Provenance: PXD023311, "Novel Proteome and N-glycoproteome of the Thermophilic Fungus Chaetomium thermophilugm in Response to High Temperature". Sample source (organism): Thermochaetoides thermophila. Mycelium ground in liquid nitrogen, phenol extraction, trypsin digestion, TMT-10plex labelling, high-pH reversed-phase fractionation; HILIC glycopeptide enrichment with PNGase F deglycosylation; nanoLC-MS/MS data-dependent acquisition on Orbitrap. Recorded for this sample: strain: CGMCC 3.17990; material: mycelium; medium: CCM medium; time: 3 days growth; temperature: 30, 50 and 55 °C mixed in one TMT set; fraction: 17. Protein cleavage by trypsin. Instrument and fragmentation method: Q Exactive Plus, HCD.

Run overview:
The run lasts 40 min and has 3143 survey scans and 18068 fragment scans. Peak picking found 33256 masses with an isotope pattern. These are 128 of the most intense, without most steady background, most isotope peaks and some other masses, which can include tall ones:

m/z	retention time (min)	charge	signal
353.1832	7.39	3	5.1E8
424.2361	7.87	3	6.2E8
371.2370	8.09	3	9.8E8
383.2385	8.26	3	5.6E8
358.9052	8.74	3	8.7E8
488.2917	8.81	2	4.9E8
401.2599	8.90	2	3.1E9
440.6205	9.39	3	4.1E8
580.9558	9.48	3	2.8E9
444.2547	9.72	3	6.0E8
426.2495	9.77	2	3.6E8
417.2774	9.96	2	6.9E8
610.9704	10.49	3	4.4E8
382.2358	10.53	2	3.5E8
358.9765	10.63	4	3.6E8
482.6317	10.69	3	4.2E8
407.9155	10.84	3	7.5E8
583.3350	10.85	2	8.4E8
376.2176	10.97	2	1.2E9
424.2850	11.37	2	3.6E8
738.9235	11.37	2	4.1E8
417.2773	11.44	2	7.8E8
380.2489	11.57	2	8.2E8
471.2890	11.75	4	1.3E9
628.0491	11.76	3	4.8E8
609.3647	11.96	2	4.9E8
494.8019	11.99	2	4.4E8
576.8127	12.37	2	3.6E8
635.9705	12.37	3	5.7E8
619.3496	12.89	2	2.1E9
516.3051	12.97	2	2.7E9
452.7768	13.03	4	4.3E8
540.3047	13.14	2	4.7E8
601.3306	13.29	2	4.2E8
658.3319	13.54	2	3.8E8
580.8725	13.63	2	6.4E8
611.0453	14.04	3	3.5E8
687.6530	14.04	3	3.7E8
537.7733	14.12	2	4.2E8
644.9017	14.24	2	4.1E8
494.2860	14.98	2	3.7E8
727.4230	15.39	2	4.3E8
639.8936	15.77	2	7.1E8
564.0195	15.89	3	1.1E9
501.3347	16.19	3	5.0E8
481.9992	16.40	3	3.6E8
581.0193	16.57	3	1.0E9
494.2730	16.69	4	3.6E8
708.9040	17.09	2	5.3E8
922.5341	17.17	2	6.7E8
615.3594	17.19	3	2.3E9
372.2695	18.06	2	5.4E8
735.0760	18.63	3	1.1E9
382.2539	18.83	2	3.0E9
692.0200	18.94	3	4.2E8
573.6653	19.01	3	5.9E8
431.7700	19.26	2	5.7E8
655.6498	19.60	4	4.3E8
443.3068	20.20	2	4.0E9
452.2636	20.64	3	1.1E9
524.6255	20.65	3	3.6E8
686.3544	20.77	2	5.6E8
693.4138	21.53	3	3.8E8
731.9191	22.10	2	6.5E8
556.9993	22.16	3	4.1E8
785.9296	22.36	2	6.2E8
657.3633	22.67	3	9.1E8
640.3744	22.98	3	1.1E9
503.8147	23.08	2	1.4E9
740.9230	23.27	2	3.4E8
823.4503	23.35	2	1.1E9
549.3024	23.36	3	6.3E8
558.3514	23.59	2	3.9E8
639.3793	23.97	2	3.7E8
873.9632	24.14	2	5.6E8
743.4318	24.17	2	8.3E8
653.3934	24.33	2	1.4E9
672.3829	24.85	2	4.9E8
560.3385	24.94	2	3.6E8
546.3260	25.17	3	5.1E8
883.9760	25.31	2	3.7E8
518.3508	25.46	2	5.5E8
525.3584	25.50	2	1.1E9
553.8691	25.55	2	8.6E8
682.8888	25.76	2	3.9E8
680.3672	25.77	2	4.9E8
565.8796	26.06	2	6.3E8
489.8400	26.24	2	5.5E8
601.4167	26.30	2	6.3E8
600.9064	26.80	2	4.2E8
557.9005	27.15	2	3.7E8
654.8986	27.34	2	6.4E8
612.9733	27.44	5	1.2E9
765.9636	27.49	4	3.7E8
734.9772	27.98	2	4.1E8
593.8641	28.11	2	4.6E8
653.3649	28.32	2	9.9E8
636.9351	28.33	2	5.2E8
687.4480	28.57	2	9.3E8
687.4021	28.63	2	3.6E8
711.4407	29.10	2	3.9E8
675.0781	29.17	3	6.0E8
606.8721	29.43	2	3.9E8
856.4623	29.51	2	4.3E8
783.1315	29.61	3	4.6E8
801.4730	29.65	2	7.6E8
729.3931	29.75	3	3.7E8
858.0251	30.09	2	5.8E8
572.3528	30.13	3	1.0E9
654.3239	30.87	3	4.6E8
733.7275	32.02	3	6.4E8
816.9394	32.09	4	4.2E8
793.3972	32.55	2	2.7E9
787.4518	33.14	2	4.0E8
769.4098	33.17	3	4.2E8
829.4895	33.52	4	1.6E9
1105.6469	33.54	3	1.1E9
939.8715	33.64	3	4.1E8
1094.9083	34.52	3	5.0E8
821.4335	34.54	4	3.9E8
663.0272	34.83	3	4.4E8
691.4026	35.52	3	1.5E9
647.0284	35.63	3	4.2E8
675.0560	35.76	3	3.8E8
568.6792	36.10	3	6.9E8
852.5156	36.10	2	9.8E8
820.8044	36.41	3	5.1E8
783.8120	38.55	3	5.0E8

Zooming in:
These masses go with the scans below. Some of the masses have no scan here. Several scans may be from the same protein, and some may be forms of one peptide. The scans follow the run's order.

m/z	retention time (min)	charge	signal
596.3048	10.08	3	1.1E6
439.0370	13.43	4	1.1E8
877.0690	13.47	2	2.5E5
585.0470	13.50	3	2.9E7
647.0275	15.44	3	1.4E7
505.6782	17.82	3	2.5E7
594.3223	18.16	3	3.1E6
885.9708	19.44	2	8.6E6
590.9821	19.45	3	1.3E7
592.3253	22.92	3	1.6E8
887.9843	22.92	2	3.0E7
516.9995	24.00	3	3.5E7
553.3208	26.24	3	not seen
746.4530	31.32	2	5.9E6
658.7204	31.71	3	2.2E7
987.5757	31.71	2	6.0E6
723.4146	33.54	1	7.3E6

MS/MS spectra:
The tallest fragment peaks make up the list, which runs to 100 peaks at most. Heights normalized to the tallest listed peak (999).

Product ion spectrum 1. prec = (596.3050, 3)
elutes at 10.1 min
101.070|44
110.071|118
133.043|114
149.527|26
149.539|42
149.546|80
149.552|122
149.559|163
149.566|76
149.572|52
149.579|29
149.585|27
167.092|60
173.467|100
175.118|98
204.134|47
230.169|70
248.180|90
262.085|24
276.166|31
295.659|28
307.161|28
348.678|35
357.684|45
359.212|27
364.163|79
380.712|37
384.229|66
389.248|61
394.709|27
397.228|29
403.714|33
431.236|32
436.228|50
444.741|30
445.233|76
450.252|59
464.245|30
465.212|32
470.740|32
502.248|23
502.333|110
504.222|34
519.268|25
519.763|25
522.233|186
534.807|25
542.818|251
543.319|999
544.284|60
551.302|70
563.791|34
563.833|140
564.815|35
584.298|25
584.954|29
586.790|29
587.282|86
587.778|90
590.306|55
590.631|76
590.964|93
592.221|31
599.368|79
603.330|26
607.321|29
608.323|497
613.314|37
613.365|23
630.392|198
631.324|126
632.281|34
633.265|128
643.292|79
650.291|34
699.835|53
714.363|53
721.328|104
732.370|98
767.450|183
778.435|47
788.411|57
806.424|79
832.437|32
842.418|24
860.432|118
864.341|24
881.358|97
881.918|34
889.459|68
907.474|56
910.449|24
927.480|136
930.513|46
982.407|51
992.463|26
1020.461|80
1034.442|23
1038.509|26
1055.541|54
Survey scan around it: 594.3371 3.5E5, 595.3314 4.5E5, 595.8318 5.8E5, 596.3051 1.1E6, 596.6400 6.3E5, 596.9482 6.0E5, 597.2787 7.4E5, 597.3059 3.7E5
Peptide call: (tmt)-EANSTQC(cam)HQLLTR (confidence 99%)
From: Glycine cleavage system P protein (CTHT_0010930, G0S0R1, Chaetomium thermophilum)
Interpreted peaks: imm Q 101.070 | imm H 110.071 | imm C(cam) 133.043 | y1 175.118 | tag ion 230.169 | y2 276.166 | b1 359.212 | y6(2+) 384.229 | y3 389.248 | y7(2+) 464.245 | y4 502.333 | y8-H2O(2+) 519.268 | y8-NH3(2+) 519.763 | precursor-H2O(3+) 590.306 | precursor-NH3(3+) 590.631 | precursor-NH3(3+)+i 590.964 | a4 603.330 | b4-H2O 613.314 | y5-NH3 613.365 | y5 630.392 | b4 631.324 | b9(2+) 643.292 | b10(2+) 699.835 | b5-H2O 714.363 | b5 732.370 | y6 767.450 | a6 832.437 | b6-H2O 842.418 | b6 860.432 | y7-NH3 910.449 | y7 927.480 | a7 992.463 | b7 1020.461 | y8-NH3 1038.509 | y8 1055.541

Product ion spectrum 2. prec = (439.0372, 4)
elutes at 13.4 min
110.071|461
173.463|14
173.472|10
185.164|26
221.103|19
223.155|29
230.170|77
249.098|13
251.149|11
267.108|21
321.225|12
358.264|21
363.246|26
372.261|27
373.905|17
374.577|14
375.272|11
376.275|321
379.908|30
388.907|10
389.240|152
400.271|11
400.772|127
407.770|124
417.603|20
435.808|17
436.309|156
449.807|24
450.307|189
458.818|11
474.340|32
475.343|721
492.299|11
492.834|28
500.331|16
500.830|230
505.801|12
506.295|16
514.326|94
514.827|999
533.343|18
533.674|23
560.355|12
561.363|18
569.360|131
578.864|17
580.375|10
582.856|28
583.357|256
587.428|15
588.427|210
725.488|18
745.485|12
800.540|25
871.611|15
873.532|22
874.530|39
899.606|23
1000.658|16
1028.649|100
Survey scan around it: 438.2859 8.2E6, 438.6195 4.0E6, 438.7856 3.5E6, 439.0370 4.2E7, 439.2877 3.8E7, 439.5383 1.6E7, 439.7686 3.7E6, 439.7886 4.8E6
Peptide call: (tmt)-K(tmt)GVGVEHIVK(tmt) (confidence 99%)
From: Urease accessory protein ureG-like protein (CTHT_0002190, G0RZ97, Chaetomium thermophilum)
Interpreted peaks: imm H 110.071 | internal HI-CO 223.155 | tag ion 230.170 | internal EH-H2O 249.098 | internal HI 251.149 | internal EH 267.108 | y1-H2O 358.264 | y4(2+) 363.246 | b3(2+) 372.261 | y1 376.275 | b7(3+) 389.240 | b4(2+) 400.772 | b5(2+) 450.307 | y2 475.343 | b6(2+) 514.827 | b7(2+) 583.357 | b1 587.428 | y3 588.427 | y4 725.488 | b4 800.540 | a5 871.611 | b5 899.606 | a6 1000.658 | b6 1028.649

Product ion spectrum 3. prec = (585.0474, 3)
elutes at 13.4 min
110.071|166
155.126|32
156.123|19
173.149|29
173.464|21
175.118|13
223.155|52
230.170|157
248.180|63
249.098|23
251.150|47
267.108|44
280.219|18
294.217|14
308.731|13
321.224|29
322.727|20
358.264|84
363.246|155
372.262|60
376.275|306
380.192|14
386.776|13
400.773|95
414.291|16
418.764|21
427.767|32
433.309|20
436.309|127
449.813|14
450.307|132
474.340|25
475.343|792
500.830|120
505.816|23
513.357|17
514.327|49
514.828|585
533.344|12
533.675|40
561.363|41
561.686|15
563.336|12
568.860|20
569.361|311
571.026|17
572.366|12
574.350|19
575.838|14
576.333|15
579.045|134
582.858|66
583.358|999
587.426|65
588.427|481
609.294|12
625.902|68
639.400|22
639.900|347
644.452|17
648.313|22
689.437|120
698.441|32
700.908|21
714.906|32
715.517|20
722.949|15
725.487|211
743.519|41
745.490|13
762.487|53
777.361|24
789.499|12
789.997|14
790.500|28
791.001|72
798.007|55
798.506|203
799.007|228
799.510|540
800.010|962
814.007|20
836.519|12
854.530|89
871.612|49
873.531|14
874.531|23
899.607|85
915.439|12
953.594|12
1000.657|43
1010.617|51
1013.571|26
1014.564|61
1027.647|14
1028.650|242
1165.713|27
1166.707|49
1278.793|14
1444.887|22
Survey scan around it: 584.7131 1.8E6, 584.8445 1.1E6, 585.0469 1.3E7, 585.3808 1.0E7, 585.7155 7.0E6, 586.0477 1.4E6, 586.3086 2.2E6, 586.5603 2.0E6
The same neutral mass as scan 2, at another charge and at about the same time. Shared peaks include that scan's b6, b6(2+), b7(2+), y1, y2, y3, y4 and y4(2+).
Peptide call: (tmt)-K(tmt)GVGVEHIVK(tmt) (confidence 99%)
From: Urease accessory protein ureG-like protein (CTHT_0002190, G0RZ97, Chaetomium thermophilum)
Interpreted peaks: imm H 110.071 | internal HI-CO 223.155 | tag ion 230.170 | internal EH-H2O 249.098 | internal HI 251.150 | internal EH 267.108 | b1(2+) 294.217 | b2(2+) 322.727 | y1-H2O 358.264 | y4(2+) 363.246 | b3(2+) 372.262 | y1 376.275 | internal EHI 380.192 | b4(2+) 400.773 | y5-H2O(2+) 418.764 | y5(2+) 427.767 | b5(2+) 450.307 | y2 475.343 | y7(2+) 505.816 | b6(2+) 514.828 | b7-H2O(2+) 574.350 | precursor-H2O(3+) 579.045 | b7(2+) 583.358 | b1 587.426 | y3 588.427 | b8(2+) 639.900 | b2 644.452 | b9(2+) 689.437 | a3 715.517 | y4 725.487 | b3 743.519 | y5-H2O 836.519 | y5 854.530 | a5 871.612 | b5 899.607 | y6 953.594 | a6 1000.657 | y7 1010.617 | b6 1028.650 | b7 1165.713 | y9 1166.707 | b8 1278.793

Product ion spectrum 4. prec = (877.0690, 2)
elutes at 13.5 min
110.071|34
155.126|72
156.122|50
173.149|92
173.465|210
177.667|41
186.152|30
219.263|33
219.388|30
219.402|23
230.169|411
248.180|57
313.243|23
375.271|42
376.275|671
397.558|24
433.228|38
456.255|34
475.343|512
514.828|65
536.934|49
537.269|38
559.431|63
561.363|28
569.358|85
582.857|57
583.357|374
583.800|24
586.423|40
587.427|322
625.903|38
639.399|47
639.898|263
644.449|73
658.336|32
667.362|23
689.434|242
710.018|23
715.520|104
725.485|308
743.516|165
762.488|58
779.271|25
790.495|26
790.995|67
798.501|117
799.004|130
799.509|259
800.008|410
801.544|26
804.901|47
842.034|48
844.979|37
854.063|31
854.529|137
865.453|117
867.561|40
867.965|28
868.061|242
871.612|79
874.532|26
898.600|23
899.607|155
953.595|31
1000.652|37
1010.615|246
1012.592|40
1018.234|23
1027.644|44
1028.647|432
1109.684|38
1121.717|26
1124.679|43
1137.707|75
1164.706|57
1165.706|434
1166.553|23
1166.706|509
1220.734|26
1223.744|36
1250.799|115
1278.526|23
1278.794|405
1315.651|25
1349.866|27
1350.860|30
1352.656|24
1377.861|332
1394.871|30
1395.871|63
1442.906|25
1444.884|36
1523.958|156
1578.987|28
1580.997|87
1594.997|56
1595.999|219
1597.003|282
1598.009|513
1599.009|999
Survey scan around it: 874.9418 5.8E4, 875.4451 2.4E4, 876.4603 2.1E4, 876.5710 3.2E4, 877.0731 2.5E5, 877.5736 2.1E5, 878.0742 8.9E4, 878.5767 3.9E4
The same neutral mass as scan 3, at another charge and at about the same time. Recurring here: scan 3's b9(2+), y1, y2, y4, y5, y6, y7 and y9.
Peptide call: (tmt)-K(tmt)GVGVEHIVK(tmt) (confidence 99%)
From: Urease accessory protein ureG-like protein (CTHT_0002190, G0RZ97, Chaetomium thermophilum)
Interpreted peaks: imm H 110.071 | tag ion 230.169 | y1 376.275 | y2 475.343 | b6(2+) 514.828 | a1 559.431 | b7(2+) 583.357 | b1 587.427 | b8(2+) 639.898 | b2 644.449 | b9(2+) 689.434 | a3 715.520 | y4 725.485 | b3 743.516 | y5 854.529 | precursor-H2O(2+) 868.061 | a5 871.612 | b5 899.607 | y6 953.595 | a6 1000.652 | y7 1010.615 | b6 1028.647 | y8 1109.684 | a7 1137.707 | b7 1165.706 | y9 1166.706 | a8 1250.799 | b8 1278.794 | a9 1349.866 | a9+i 1350.860 | b9 1377.861

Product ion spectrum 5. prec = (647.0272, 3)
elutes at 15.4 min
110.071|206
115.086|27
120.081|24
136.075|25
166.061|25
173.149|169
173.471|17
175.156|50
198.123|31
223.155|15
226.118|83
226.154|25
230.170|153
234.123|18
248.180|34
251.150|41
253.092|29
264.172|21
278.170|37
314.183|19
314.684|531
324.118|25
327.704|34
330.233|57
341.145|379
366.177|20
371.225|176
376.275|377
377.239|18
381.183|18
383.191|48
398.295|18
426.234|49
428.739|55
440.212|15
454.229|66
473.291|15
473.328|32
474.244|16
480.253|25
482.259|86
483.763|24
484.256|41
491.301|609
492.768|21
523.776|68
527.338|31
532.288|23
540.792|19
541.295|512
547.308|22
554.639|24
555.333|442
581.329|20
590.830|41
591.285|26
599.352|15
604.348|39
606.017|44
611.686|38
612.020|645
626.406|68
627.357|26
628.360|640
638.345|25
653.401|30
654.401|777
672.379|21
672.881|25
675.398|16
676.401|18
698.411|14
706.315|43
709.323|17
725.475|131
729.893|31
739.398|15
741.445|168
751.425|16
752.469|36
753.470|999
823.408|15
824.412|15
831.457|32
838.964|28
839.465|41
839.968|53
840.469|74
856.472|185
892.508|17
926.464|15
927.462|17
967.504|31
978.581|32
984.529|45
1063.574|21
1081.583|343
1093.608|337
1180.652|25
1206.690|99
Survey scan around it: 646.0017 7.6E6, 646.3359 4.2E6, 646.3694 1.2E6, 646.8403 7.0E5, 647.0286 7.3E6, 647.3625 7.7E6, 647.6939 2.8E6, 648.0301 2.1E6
Peptide call: unknown

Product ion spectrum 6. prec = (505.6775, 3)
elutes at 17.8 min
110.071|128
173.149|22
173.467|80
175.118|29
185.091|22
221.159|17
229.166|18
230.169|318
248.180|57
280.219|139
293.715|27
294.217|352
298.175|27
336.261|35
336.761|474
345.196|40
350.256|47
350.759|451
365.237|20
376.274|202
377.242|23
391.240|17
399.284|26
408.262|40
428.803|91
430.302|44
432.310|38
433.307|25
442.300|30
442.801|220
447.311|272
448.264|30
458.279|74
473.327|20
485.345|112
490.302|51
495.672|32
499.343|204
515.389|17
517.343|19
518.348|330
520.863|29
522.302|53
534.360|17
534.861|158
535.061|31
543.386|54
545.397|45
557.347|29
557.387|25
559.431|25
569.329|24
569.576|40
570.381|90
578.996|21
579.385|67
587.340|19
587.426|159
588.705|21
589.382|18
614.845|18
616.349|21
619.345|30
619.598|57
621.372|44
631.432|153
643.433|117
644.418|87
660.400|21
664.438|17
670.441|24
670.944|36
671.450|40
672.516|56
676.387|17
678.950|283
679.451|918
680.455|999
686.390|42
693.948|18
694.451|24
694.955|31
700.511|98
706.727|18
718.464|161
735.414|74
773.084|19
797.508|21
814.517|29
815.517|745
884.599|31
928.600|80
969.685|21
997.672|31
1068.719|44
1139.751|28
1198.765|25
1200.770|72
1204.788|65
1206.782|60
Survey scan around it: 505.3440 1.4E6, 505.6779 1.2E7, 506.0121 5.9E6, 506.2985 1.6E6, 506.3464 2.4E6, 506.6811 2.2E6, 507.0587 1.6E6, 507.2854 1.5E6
Peptide call: (tmt)-K(tmt)IPSLAAK(tmt) (confidence 99%)
From: Acetyl-CoA carboxylase-like protein (CTHT_0021690, G0S3L5, Chaetomium thermophilum)
Interpreted peaks: internal PS 185.091 | tag ion 230.169 | b1(2+) 294.217 | internal IPS 298.175 | b2(2+) 350.759 | y1 376.274 | b3(2+) 399.284 | y6(2+) 408.262 | b4(2+) 442.801 | y2 447.311 | b5(2+) 499.343 | y3 518.348 | b6(2+) 534.861 | a1 559.431 | b7(2+) 570.381 | b1 587.426 | y4 631.432 | a2 672.516 | b2 700.511 | y5 718.464 | y6-H2O 797.508 | y6 815.517 | b4 884.599 | y7 928.600 | a5 969.685 | b5 997.672 | b6 1068.719 | b7 1139.751

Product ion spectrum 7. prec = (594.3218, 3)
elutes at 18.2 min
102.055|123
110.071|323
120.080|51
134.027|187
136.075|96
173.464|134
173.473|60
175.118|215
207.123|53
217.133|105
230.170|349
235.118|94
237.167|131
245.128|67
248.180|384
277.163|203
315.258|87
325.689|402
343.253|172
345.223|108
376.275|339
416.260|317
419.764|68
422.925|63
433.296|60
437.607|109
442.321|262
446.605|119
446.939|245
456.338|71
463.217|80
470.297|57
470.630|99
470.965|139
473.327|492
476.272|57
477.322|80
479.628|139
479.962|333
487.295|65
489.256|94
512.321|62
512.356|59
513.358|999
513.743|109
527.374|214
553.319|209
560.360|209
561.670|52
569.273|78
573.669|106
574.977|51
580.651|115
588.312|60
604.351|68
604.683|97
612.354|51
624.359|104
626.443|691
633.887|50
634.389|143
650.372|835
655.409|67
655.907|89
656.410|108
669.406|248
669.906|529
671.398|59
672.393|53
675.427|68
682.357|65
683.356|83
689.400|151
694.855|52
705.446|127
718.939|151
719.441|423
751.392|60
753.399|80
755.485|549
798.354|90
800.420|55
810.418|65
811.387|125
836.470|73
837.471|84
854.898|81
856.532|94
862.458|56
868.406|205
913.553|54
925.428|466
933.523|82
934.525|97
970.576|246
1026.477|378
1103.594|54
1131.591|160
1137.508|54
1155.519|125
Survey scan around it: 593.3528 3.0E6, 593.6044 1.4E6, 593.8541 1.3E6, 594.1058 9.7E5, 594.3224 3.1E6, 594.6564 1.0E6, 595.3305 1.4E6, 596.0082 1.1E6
Peptide call: no peptide assigned

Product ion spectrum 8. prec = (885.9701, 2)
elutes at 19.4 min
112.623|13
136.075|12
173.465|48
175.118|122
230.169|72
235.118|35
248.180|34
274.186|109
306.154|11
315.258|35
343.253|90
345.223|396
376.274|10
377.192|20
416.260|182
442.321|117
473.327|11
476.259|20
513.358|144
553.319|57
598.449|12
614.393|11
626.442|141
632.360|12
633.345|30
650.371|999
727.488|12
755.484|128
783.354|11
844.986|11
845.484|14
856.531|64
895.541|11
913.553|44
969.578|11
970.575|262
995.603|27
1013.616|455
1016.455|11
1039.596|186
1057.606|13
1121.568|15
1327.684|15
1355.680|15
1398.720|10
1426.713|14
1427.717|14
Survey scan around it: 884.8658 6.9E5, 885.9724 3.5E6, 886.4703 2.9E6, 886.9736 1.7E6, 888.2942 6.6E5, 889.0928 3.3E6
Peptide call: (tmt)-IVAIETGGC(triox)PHAAVR (confidence 90%)
From: Urease accessory protein ureG-like protein (CTHT_0002190, G0RZ97, Chaetomium thermophilum)
Interpreted peaks: y1 175.118 | tag ion 230.169 | internal PH 235.118 | y2 274.186 | internal PHA 306.154 | a1 315.258 | b1 343.253 | y3 345.223 | internal PHAA 377.192 | y4 416.260 | b2 442.321 | internal PHAAV 476.259 | b3 513.358 | y5 553.319 | a4 598.449 | b4 626.442 | y6-NH3 633.345 | y6 650.371 | a5 727.488 | b5 755.484 | b6 856.531 | b7-H2O 895.541 | b7 913.553 | b8 970.575 | y10 1016.455 | b9 1121.568 | a11 1327.684 | b11 1355.680 | a12 1398.720 | b12 1426.713 | b12+i 1427.717

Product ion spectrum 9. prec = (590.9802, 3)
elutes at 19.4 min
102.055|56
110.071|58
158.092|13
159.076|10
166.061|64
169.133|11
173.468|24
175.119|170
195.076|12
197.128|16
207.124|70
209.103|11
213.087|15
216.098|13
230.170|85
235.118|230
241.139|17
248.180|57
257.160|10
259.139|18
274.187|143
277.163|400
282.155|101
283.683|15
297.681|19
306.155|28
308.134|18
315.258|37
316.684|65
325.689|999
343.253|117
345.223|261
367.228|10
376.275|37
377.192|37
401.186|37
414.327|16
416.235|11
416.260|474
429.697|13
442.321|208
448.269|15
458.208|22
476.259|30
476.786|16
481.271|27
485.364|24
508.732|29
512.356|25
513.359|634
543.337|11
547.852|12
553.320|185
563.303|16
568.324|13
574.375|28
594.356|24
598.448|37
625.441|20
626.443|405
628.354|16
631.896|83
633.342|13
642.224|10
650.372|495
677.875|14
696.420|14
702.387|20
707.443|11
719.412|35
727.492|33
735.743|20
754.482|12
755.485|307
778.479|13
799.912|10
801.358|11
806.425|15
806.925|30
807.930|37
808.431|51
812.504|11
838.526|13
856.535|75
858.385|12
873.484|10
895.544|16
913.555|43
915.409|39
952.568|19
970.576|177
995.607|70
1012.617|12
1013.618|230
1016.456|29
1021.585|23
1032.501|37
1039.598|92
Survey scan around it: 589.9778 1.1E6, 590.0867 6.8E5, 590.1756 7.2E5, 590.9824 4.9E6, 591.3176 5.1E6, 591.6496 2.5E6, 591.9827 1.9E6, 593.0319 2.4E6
The same neutral mass as scan 8, in a different charge state and at about the same time. Recurring here: that scan's b8, y1, y2, y3, y4, y5, y6 and y10.
Peptide call: (tmt)-IVAIETGGC(triox)PHAAVR (confidence 90%)
From: Urease accessory protein ureG-like protein (CTHT_0002190, G0RZ97, Chaetomium thermophilum)
Interpreted peaks: imm E 102.055 | imm H 110.071 | y1-NH3 158.092 | internal TG 159.076 | y1 175.119 | internal PH-CO 207.124 | internal HA 209.103 | internal TGG 216.098 | tag ion 230.170 | internal PH 235.118 | y2-NH3 257.160 | y2 274.187 | y5(2+) 277.163 | internal PHA 306.155 | a1 315.258 | y6(2+) 325.689 | b1 343.253 | y3 345.223 | internal PHAA 377.192 | y7(2+) 401.186 | a2 414.327 | y4 416.260 | y8(2+) 429.697 | b2 442.321 | y9(2+) 458.208 | internal PHAAV 476.259 | a3 485.364 | y10(2+) 508.732 | b3 513.359 | y5 553.320 | a4 598.448 | b4 626.443 | y6-NH3 633.342 | y6 650.372 | a5 727.492 | b5 755.485 | y7 801.358 | b6-H2O 838.526 | b6 856.535 | y8 858.385 | b7-H2O 895.544 | b7 913.555 | y9 915.409 | b8-H2O 952.568 | b8 970.576 | y10 1016.456

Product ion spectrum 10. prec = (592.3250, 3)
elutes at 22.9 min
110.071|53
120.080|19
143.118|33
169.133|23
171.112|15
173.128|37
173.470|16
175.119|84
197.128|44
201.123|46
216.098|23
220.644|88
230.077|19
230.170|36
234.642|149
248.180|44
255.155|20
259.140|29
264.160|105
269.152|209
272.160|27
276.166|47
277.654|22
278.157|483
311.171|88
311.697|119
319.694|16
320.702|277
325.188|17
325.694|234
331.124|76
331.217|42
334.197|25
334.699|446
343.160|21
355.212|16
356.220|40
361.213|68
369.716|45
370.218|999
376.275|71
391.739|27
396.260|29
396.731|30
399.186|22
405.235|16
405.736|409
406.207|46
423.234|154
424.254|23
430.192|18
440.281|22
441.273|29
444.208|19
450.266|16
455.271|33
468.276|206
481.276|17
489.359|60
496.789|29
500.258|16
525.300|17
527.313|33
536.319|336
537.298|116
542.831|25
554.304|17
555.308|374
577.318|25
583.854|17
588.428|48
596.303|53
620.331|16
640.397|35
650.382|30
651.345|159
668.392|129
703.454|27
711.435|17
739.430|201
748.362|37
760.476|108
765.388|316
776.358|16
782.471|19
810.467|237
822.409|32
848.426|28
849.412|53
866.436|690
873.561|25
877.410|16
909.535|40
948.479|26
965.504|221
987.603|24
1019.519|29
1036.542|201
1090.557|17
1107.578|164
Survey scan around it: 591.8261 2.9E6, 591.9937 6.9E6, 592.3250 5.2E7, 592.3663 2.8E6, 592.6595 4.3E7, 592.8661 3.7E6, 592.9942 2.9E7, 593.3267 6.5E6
Peptide call: (tmt)-THSLAAVTNDIFTR (confidence 99%)
From: Urease accessory protein ureG-like protein (CTHT_0002190, G0RZ97, Chaetomium thermophilum)
Interpreted peaks: imm H 110.071 | imm F 120.080 | internal AV-CO 143.118 | internal AV 171.112 | internal SL-CO 173.128 | y1 175.119 | internal SL 201.123 | internal TN 216.098 | internal ND 230.077 | tag ion 230.170 | b2(2+) 234.642 | y2-NH3 259.140 | b3-H2O(2+) 269.152 | internal SLA 272.160 | y2 276.166 | b3(2+) 278.157 | b4-H2O(2+) 325.694 | internal TND 331.124 | b1 331.217 | b4(2+) 334.699 | internal NDI 343.160 | b5-H2O(2+) 361.213 | b5(2+) 370.218 | b6-H2O(2+) 396.731 | b6(2+) 405.736 | y3-NH3 406.207 | y3 423.234 | internal VTND 430.192 | a2 440.281 | internal TNDI 444.208 | b2-H2O 450.266 | b7(2+) 455.271 | b2 468.276 | b8-H2O(2+) 496.789 | a3 527.313 | y4 536.319 | b3-H2O 537.298 | b3 555.308 | b10(2+) 620.331 | a4 640.397 | b4-H2O 650.382 | y5 651.345 | b4 668.392 | a5 711.435 | b5 739.430 | y6-NH3 748.362 | y6 765.388 | a6 782.471 | b6 810.467 | y7-H2O 848.426 | y7-NH3 849.412 | y7 866.436 | b7 909.535 | y8-NH3 948.479 | y8 965.504 | y9-NH3 1019.519 | y9 1036.542 | y10-NH3 1090.557 | y10 1107.578

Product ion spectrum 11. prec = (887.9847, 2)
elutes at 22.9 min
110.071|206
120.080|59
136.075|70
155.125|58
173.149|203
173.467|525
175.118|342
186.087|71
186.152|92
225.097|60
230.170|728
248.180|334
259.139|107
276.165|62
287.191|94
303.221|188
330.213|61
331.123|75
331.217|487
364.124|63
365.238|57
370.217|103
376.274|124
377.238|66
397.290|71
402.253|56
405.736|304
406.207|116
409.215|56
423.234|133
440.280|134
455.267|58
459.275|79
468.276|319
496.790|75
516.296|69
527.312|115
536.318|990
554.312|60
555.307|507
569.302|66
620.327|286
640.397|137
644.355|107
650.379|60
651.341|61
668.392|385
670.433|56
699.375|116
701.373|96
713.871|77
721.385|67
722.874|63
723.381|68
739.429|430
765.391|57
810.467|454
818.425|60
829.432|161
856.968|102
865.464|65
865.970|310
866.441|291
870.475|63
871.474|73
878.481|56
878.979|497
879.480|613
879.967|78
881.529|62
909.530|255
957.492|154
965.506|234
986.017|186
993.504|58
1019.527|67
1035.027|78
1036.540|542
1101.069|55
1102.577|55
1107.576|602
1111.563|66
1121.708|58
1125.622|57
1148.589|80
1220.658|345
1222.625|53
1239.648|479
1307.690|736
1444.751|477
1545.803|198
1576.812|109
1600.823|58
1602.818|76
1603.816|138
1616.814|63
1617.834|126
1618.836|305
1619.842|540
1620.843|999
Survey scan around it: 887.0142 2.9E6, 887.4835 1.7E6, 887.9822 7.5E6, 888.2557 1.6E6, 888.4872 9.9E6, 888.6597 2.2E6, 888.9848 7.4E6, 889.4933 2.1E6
The same neutral mass as scan 10, in a different charge state and at about the same time. The peaks in common include scan 10's y3, y4, y5, y6, y7, y8, y9 and y10.
Peptide call: (tmt)-THSLAAVTNDIFTR (confidence 99%)
From: Urease accessory protein ureG-like protein (CTHT_0002190, G0RZ97, Chaetomium thermophilum)
Interpreted peaks: imm H 110.071 | imm F 120.080 | y1 175.118 | internal HS 225.097 | tag ion 230.170 | y2-NH3 259.139 | y2 276.165 | a1 303.221 | internal TND 331.123 | b1 331.217 | y3-NH3 406.207 | internal HSLA 409.215 | y3 423.234 | a2 440.280 | b7(2+) 455.267 | b2 468.276 | b8-H2O(2+) 496.790 | a3 527.312 | y4 536.318 | b3 555.307 | b10(2+) 620.327 | a4 640.397 | b4-H2O 650.379 | y5 651.341 | b4 668.392 | y13-H2O(2+) 713.871 | y13(2+) 722.874 | y13(2+)+i 723.381 | b5 739.429 | y6 765.391 | b6 810.467 | y7 866.441 | precursor-H2O(2+) 878.979 | precursor-H2O(2+)+i 879.480 | b7 909.530 | y8 965.506 | y9 1036.540 | y10 1107.576 | y11 1220.658 | b10-NH3 1222.625 | b10 1239.648 | y12 1307.690 | y13 1444.751

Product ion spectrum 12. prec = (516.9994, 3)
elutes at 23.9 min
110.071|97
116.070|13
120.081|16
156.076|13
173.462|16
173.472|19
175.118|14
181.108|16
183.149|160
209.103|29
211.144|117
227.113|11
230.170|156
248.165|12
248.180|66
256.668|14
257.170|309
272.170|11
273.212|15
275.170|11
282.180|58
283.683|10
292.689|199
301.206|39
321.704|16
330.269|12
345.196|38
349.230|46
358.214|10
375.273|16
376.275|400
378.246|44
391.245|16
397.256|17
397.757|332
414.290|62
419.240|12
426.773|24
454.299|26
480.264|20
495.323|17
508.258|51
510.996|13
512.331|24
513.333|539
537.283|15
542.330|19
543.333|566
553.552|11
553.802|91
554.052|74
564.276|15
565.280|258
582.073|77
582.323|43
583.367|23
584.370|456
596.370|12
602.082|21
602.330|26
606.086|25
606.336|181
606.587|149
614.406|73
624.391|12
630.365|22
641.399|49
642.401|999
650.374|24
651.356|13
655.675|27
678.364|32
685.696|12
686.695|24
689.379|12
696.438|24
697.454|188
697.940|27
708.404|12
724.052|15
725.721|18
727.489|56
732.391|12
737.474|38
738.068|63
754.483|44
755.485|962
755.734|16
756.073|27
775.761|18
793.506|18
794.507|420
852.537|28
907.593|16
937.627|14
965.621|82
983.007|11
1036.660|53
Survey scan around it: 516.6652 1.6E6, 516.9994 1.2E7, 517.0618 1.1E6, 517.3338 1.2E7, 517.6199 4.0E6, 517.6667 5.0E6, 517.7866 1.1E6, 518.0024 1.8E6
Peptide call: (tmt)-ALEVLPLAHK(tmt) (confidence 99%)
From: Acetyl-CoA carboxylase-like protein (CTHT_0021690, G0S3L5, Chaetomium thermophilum)
Interpreted peaks: imm H 110.071 | internal AH-CO 181.108 | internal LP-CO 183.149 | internal AH 209.103 | internal LP 211.144 | tag ion 230.170 | y2(2+) 257.170 | a1 273.212 | internal PLA 282.180 | y3(2+) 292.689 | b1 301.206 | y4(2+) 349.230 | y1 376.275 | y5(2+) 397.757 | b2 414.290 | internal PLAH 419.240 | y6(2+) 454.299 | y7-NH3(2+) 495.323 | precursor-H2O(3+) 510.996 | y2 513.333 | b3 543.333 | y3 584.370 | a4 614.406 | b4-H2O 624.391 | b4 642.401 | y4 697.454 | a5 727.489 | b5-H2O 737.474 | b5 755.485 | y5 794.507 | b6 852.537 | y6 907.593 | a7 937.627 | b7 965.621 | b8 1036.660

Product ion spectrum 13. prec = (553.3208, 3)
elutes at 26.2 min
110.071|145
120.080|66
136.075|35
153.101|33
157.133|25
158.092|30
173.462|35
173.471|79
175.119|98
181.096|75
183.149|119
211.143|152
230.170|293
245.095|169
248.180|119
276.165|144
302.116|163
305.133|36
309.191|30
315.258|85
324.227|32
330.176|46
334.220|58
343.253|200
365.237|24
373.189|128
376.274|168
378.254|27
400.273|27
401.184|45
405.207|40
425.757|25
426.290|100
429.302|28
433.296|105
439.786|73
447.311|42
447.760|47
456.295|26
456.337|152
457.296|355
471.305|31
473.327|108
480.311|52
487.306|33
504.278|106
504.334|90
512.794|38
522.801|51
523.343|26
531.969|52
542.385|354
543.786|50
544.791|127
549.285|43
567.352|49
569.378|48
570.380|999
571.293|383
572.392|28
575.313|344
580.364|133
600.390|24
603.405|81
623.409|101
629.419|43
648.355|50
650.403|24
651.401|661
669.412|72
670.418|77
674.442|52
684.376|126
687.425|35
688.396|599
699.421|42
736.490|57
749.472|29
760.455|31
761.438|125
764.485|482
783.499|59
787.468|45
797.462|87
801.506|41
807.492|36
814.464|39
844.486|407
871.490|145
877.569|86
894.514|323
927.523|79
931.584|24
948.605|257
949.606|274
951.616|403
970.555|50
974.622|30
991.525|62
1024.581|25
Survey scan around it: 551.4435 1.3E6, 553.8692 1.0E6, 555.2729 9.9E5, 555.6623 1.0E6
Peptide call: (tmt)-LGGIPM(ox)GVIAVETR (confidence 99%)
From: Acetyl-CoA carboxylase-like protein (CTHT_0021690, G0S3L5, Chaetomium thermophilum)
Interpreted peaks: y1-NH3 158.092 | y1 175.119 | tag ion 230.170 | y2 276.165 | internal PM(ox)G 302.116 | a1 315.258 | b1 343.253 | b2 400.273 | internal PM(ox)GV 401.184 | y3 405.207 | a3 429.302 | b3 457.296 | y4 504.278 | y10-CH4SO(2+) 512.794 | a4 542.385 | y10(2+) 544.791 | b4 570.380 | y5 575.313 | y6 688.396 | y7 787.468 | b7-CH4SO 807.492 | b6 814.464 | y8 844.486 | b7 871.490 | y9-CH4SO 927.523 | b8 970.555 | y9 991.525 | y10-CH4SO 1024.581

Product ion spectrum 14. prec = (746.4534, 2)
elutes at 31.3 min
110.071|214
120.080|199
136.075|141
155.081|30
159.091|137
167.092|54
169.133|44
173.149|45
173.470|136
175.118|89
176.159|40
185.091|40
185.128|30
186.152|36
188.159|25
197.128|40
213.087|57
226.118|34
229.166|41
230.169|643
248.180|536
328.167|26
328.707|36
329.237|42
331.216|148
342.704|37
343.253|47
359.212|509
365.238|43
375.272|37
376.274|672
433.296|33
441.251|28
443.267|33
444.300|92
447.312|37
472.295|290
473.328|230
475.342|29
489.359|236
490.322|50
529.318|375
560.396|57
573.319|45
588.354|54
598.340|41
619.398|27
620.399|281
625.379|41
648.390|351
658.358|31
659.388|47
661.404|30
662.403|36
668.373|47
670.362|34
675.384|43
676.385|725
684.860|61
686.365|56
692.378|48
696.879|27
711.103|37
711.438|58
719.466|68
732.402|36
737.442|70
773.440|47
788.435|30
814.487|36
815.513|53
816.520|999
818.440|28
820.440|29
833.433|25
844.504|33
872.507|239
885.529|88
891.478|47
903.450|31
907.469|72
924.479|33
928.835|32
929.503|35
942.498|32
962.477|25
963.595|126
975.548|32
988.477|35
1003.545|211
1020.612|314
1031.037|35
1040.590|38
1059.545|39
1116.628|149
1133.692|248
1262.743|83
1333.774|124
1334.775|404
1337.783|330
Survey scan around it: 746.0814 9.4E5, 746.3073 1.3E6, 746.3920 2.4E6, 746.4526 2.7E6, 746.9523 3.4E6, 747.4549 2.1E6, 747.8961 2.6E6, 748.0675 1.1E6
Peptide call: (tmt)-EIGFPVMIK(tmt) (confidence 99%)
From: Acetyl-CoA carboxylase-like protein (CTHT_0021690, G0S3L5, Chaetomium thermophilum)
Interpreted peaks: imm F 120.080 | internal PV-CO 169.133 | internal PV 197.128 | tag ion 230.169 | internal PVM 328.167 | a1 331.216 | b1 359.212 | y1 376.274 | internal PVMI 441.251 | a2 444.300 | b2 472.295 | y2 489.359 | b3 529.318 | y3 620.399 | a4 648.390 | b4 676.385 | y4 719.466 | precursor-H2O(2+) 737.442 | b5 773.440 | y5 816.520 | b6 872.507 | y6 963.595 | a7 975.548 | b7 1003.545 | y7 1020.612 | b8 1116.628 | y8 1133.692

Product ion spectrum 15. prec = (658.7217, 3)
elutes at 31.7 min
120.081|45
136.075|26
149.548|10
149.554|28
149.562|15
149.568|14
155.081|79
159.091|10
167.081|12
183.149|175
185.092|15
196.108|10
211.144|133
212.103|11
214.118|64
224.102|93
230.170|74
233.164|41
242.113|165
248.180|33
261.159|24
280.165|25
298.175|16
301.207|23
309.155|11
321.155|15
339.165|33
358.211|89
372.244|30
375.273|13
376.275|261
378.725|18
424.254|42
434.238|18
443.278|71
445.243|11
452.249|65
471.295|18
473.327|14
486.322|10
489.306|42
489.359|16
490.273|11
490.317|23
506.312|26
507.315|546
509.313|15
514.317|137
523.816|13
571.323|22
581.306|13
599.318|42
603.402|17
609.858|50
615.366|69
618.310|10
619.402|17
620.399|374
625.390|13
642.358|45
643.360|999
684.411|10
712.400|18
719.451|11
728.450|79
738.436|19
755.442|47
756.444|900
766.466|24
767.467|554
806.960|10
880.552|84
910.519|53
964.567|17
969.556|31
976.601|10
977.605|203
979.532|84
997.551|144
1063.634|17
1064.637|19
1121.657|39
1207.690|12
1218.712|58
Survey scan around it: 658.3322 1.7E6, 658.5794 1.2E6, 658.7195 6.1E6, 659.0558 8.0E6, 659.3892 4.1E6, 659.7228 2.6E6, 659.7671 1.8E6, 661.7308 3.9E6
Peptide call: (tmt)-AAAAEIPGSPIFIMK(tmt) (confidence 99%)
From: Acetyl-CoA carboxylase-like protein (CTHT_0021690, G0S3L5, Chaetomium thermophilum)
Interpreted peaks: imm F 120.081 | internal PG 155.081 | internal SP-H2O 167.081 | internal IP-CO 183.149 | internal SP 185.092 | internal IP 211.144 | internal AAA 214.118 | internal PGS-H2O 224.102 | tag ion 230.170 | internal IF-CO 233.164 | internal PGS 242.113 | internal IF 261.159 | internal SPI-H2O 280.165 | internal SPI 298.175 | b1 301.207 | internal PGSP 339.165 | internal PIF 358.211 | b2 372.244 | y1 376.275 | b3 443.278 | internal SPIF 445.243 | internal PGSPI 452.249 | internal PIFI 471.295 | a4 486.322 | y6(2+) 489.306 | y2 507.315 | b4 514.317 | y7-H2O(2+) 523.816 | internal PGSPIF 599.318 | y9(2+) 609.858 | a5 615.366 | y3 620.399 | b5 643.360 | a6 728.450 | b6-H2O 738.436 | b6 756.444 | y4 767.467 | y5 880.552 | b8 910.519 | a9 969.556 | y6 977.605 | b9-H2O 979.532 | b9 997.551 | y7 1064.637 | y8 1121.657 | b11 1207.690 | y9 1218.712

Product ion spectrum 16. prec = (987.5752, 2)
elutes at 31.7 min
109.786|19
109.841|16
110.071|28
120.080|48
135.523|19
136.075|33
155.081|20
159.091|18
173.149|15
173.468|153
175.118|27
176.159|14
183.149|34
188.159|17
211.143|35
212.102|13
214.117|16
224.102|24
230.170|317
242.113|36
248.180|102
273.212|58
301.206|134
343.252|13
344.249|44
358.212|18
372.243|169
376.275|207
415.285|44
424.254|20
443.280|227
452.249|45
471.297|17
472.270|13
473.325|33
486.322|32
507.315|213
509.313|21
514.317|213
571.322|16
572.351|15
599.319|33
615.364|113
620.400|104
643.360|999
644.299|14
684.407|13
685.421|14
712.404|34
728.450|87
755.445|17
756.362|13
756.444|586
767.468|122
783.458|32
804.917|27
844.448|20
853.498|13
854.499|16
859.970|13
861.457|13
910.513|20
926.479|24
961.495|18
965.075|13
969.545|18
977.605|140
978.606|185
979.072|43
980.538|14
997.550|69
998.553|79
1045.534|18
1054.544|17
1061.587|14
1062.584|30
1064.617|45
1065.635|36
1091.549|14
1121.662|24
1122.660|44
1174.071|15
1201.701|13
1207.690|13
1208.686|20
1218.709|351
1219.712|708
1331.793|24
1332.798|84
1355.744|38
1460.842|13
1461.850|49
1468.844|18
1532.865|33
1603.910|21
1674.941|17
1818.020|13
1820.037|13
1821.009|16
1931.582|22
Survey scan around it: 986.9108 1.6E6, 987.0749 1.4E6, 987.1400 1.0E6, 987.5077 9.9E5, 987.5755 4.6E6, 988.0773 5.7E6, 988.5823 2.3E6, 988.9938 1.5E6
The same neutral mass as scan 15, in a different charge state and at about the same time. Shared peaks include that scan's b11, y1, y2, y3, y4, y6, y8 and y9.
Peptide call: (tmt)-AAAAEIPGSPIFIMK(tmt) (confidence 99%)
From: Acetyl-CoA carboxylase-like protein (CTHT_0021690, G0S3L5, Chaetomium thermophilum)
Interpreted peaks: imm F 120.080 | internal PG 155.081 | internal IP-CO 183.149 | internal IP 211.143 | internal AAA 214.117 | internal PGS-H2O 224.102 | tag ion 230.170 | internal PGS 242.113 | a1 273.212 | b1 301.206 | a2 344.249 | internal PIF 358.212 | b2 372.243 | y1 376.275 | a3 415.285 | b3 443.280 | internal PGSPI 452.249 | internal PIFI 471.297 | a4 486.322 | y2 507.315 | b4 514.317 | internal PGSPIF 599.319 | a5 615.364 | y3 620.400 | b5 643.360 | a6 728.450 | b6 756.444 | y4 767.468 | b7 853.498 | b8 910.513 | y6 977.605 | precursor-NH3(2+) 979.072 | b9 997.550 | b9+i 998.553 | y8 1121.662 | b11 1207.690 | y9 1218.709 | y10 1331.793 | y11 1460.842

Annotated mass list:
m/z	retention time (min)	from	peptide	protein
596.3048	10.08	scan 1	(tmt)-EANSTQC(cam)HQLLTR	Glycine cleavage system P protein (G0S0R1)
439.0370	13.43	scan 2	(tmt)-K(tmt)GVGVEHIVK(tmt)	Urease accessory protein ureG-like protein (G0RZ97)
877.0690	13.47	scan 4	(tmt)-K(tmt)GVGVEHIVK(tmt)	Urease accessory protein ureG-like protein (G0RZ97)
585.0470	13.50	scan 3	(tmt)-K(tmt)GVGVEHIVK(tmt)	Urease accessory protein ureG-like protein (G0RZ97)
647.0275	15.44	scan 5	unknown	-
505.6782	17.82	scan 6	(tmt)-K(tmt)IPSLAAK(tmt)	Acetyl-CoA carboxylase-like protein (G0S3L5)
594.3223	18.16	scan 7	unknown	-
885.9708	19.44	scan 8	(tmt)-IVAIETGGC(triox)PHAAVR	Urease accessory protein ureG-like protein (G0RZ97)
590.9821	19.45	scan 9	(tmt)-IVAIETGGC(triox)PHAAVR	Urease accessory protein ureG-like protein (G0RZ97)
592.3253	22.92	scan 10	(tmt)-THSLAAVTNDIFTR	Urease accessory protein ureG-like protein (G0RZ97)
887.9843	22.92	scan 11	(tmt)-THSLAAVTNDIFTR	Urease accessory protein ureG-like protein (G0RZ97)
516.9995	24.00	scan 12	(tmt)-ALEVLPLAHK(tmt)	Acetyl-CoA carboxylase-like protein (G0S3L5)
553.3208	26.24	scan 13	(tmt)-LGGIPM(ox)GVIAVETR	Acetyl-CoA carboxylase-like protein (G0S3L5)
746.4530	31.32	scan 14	(tmt)-EIGFPVMIK(tmt)	Acetyl-CoA carboxylase-like protein (G0S3L5)
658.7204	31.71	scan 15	(tmt)-AAAAEIPGSPIFIMK(tmt)	Acetyl-CoA carboxylase-like protein (G0S3L5)
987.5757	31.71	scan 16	(tmt)-AAAAEIPGSPIFIMK(tmt)	Acetyl-CoA carboxylase-like protein (G0S3L5)
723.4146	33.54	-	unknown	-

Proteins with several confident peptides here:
- Scans 2, 3, 4, 8, 9, 10 and 11: 3 peptides of Urease accessory protein ureG-like protein (CTHT_0002190, G0RZ97, Chaetomium thermophilum). These scans cover residues 76-89, 106-120 and 227-236 of its 269 residues.
- Scans 6, 12, 13, 14, 15 and 16: 5 peptides of Acetyl-CoA carboxylase-like protein (CTHT_0021690, G0S3L5, Chaetomium thermophilum). These scans cover residues 242-250, 275-289, 1207-1216, 1567-1574 and 1925-1938 of its 2297 residues.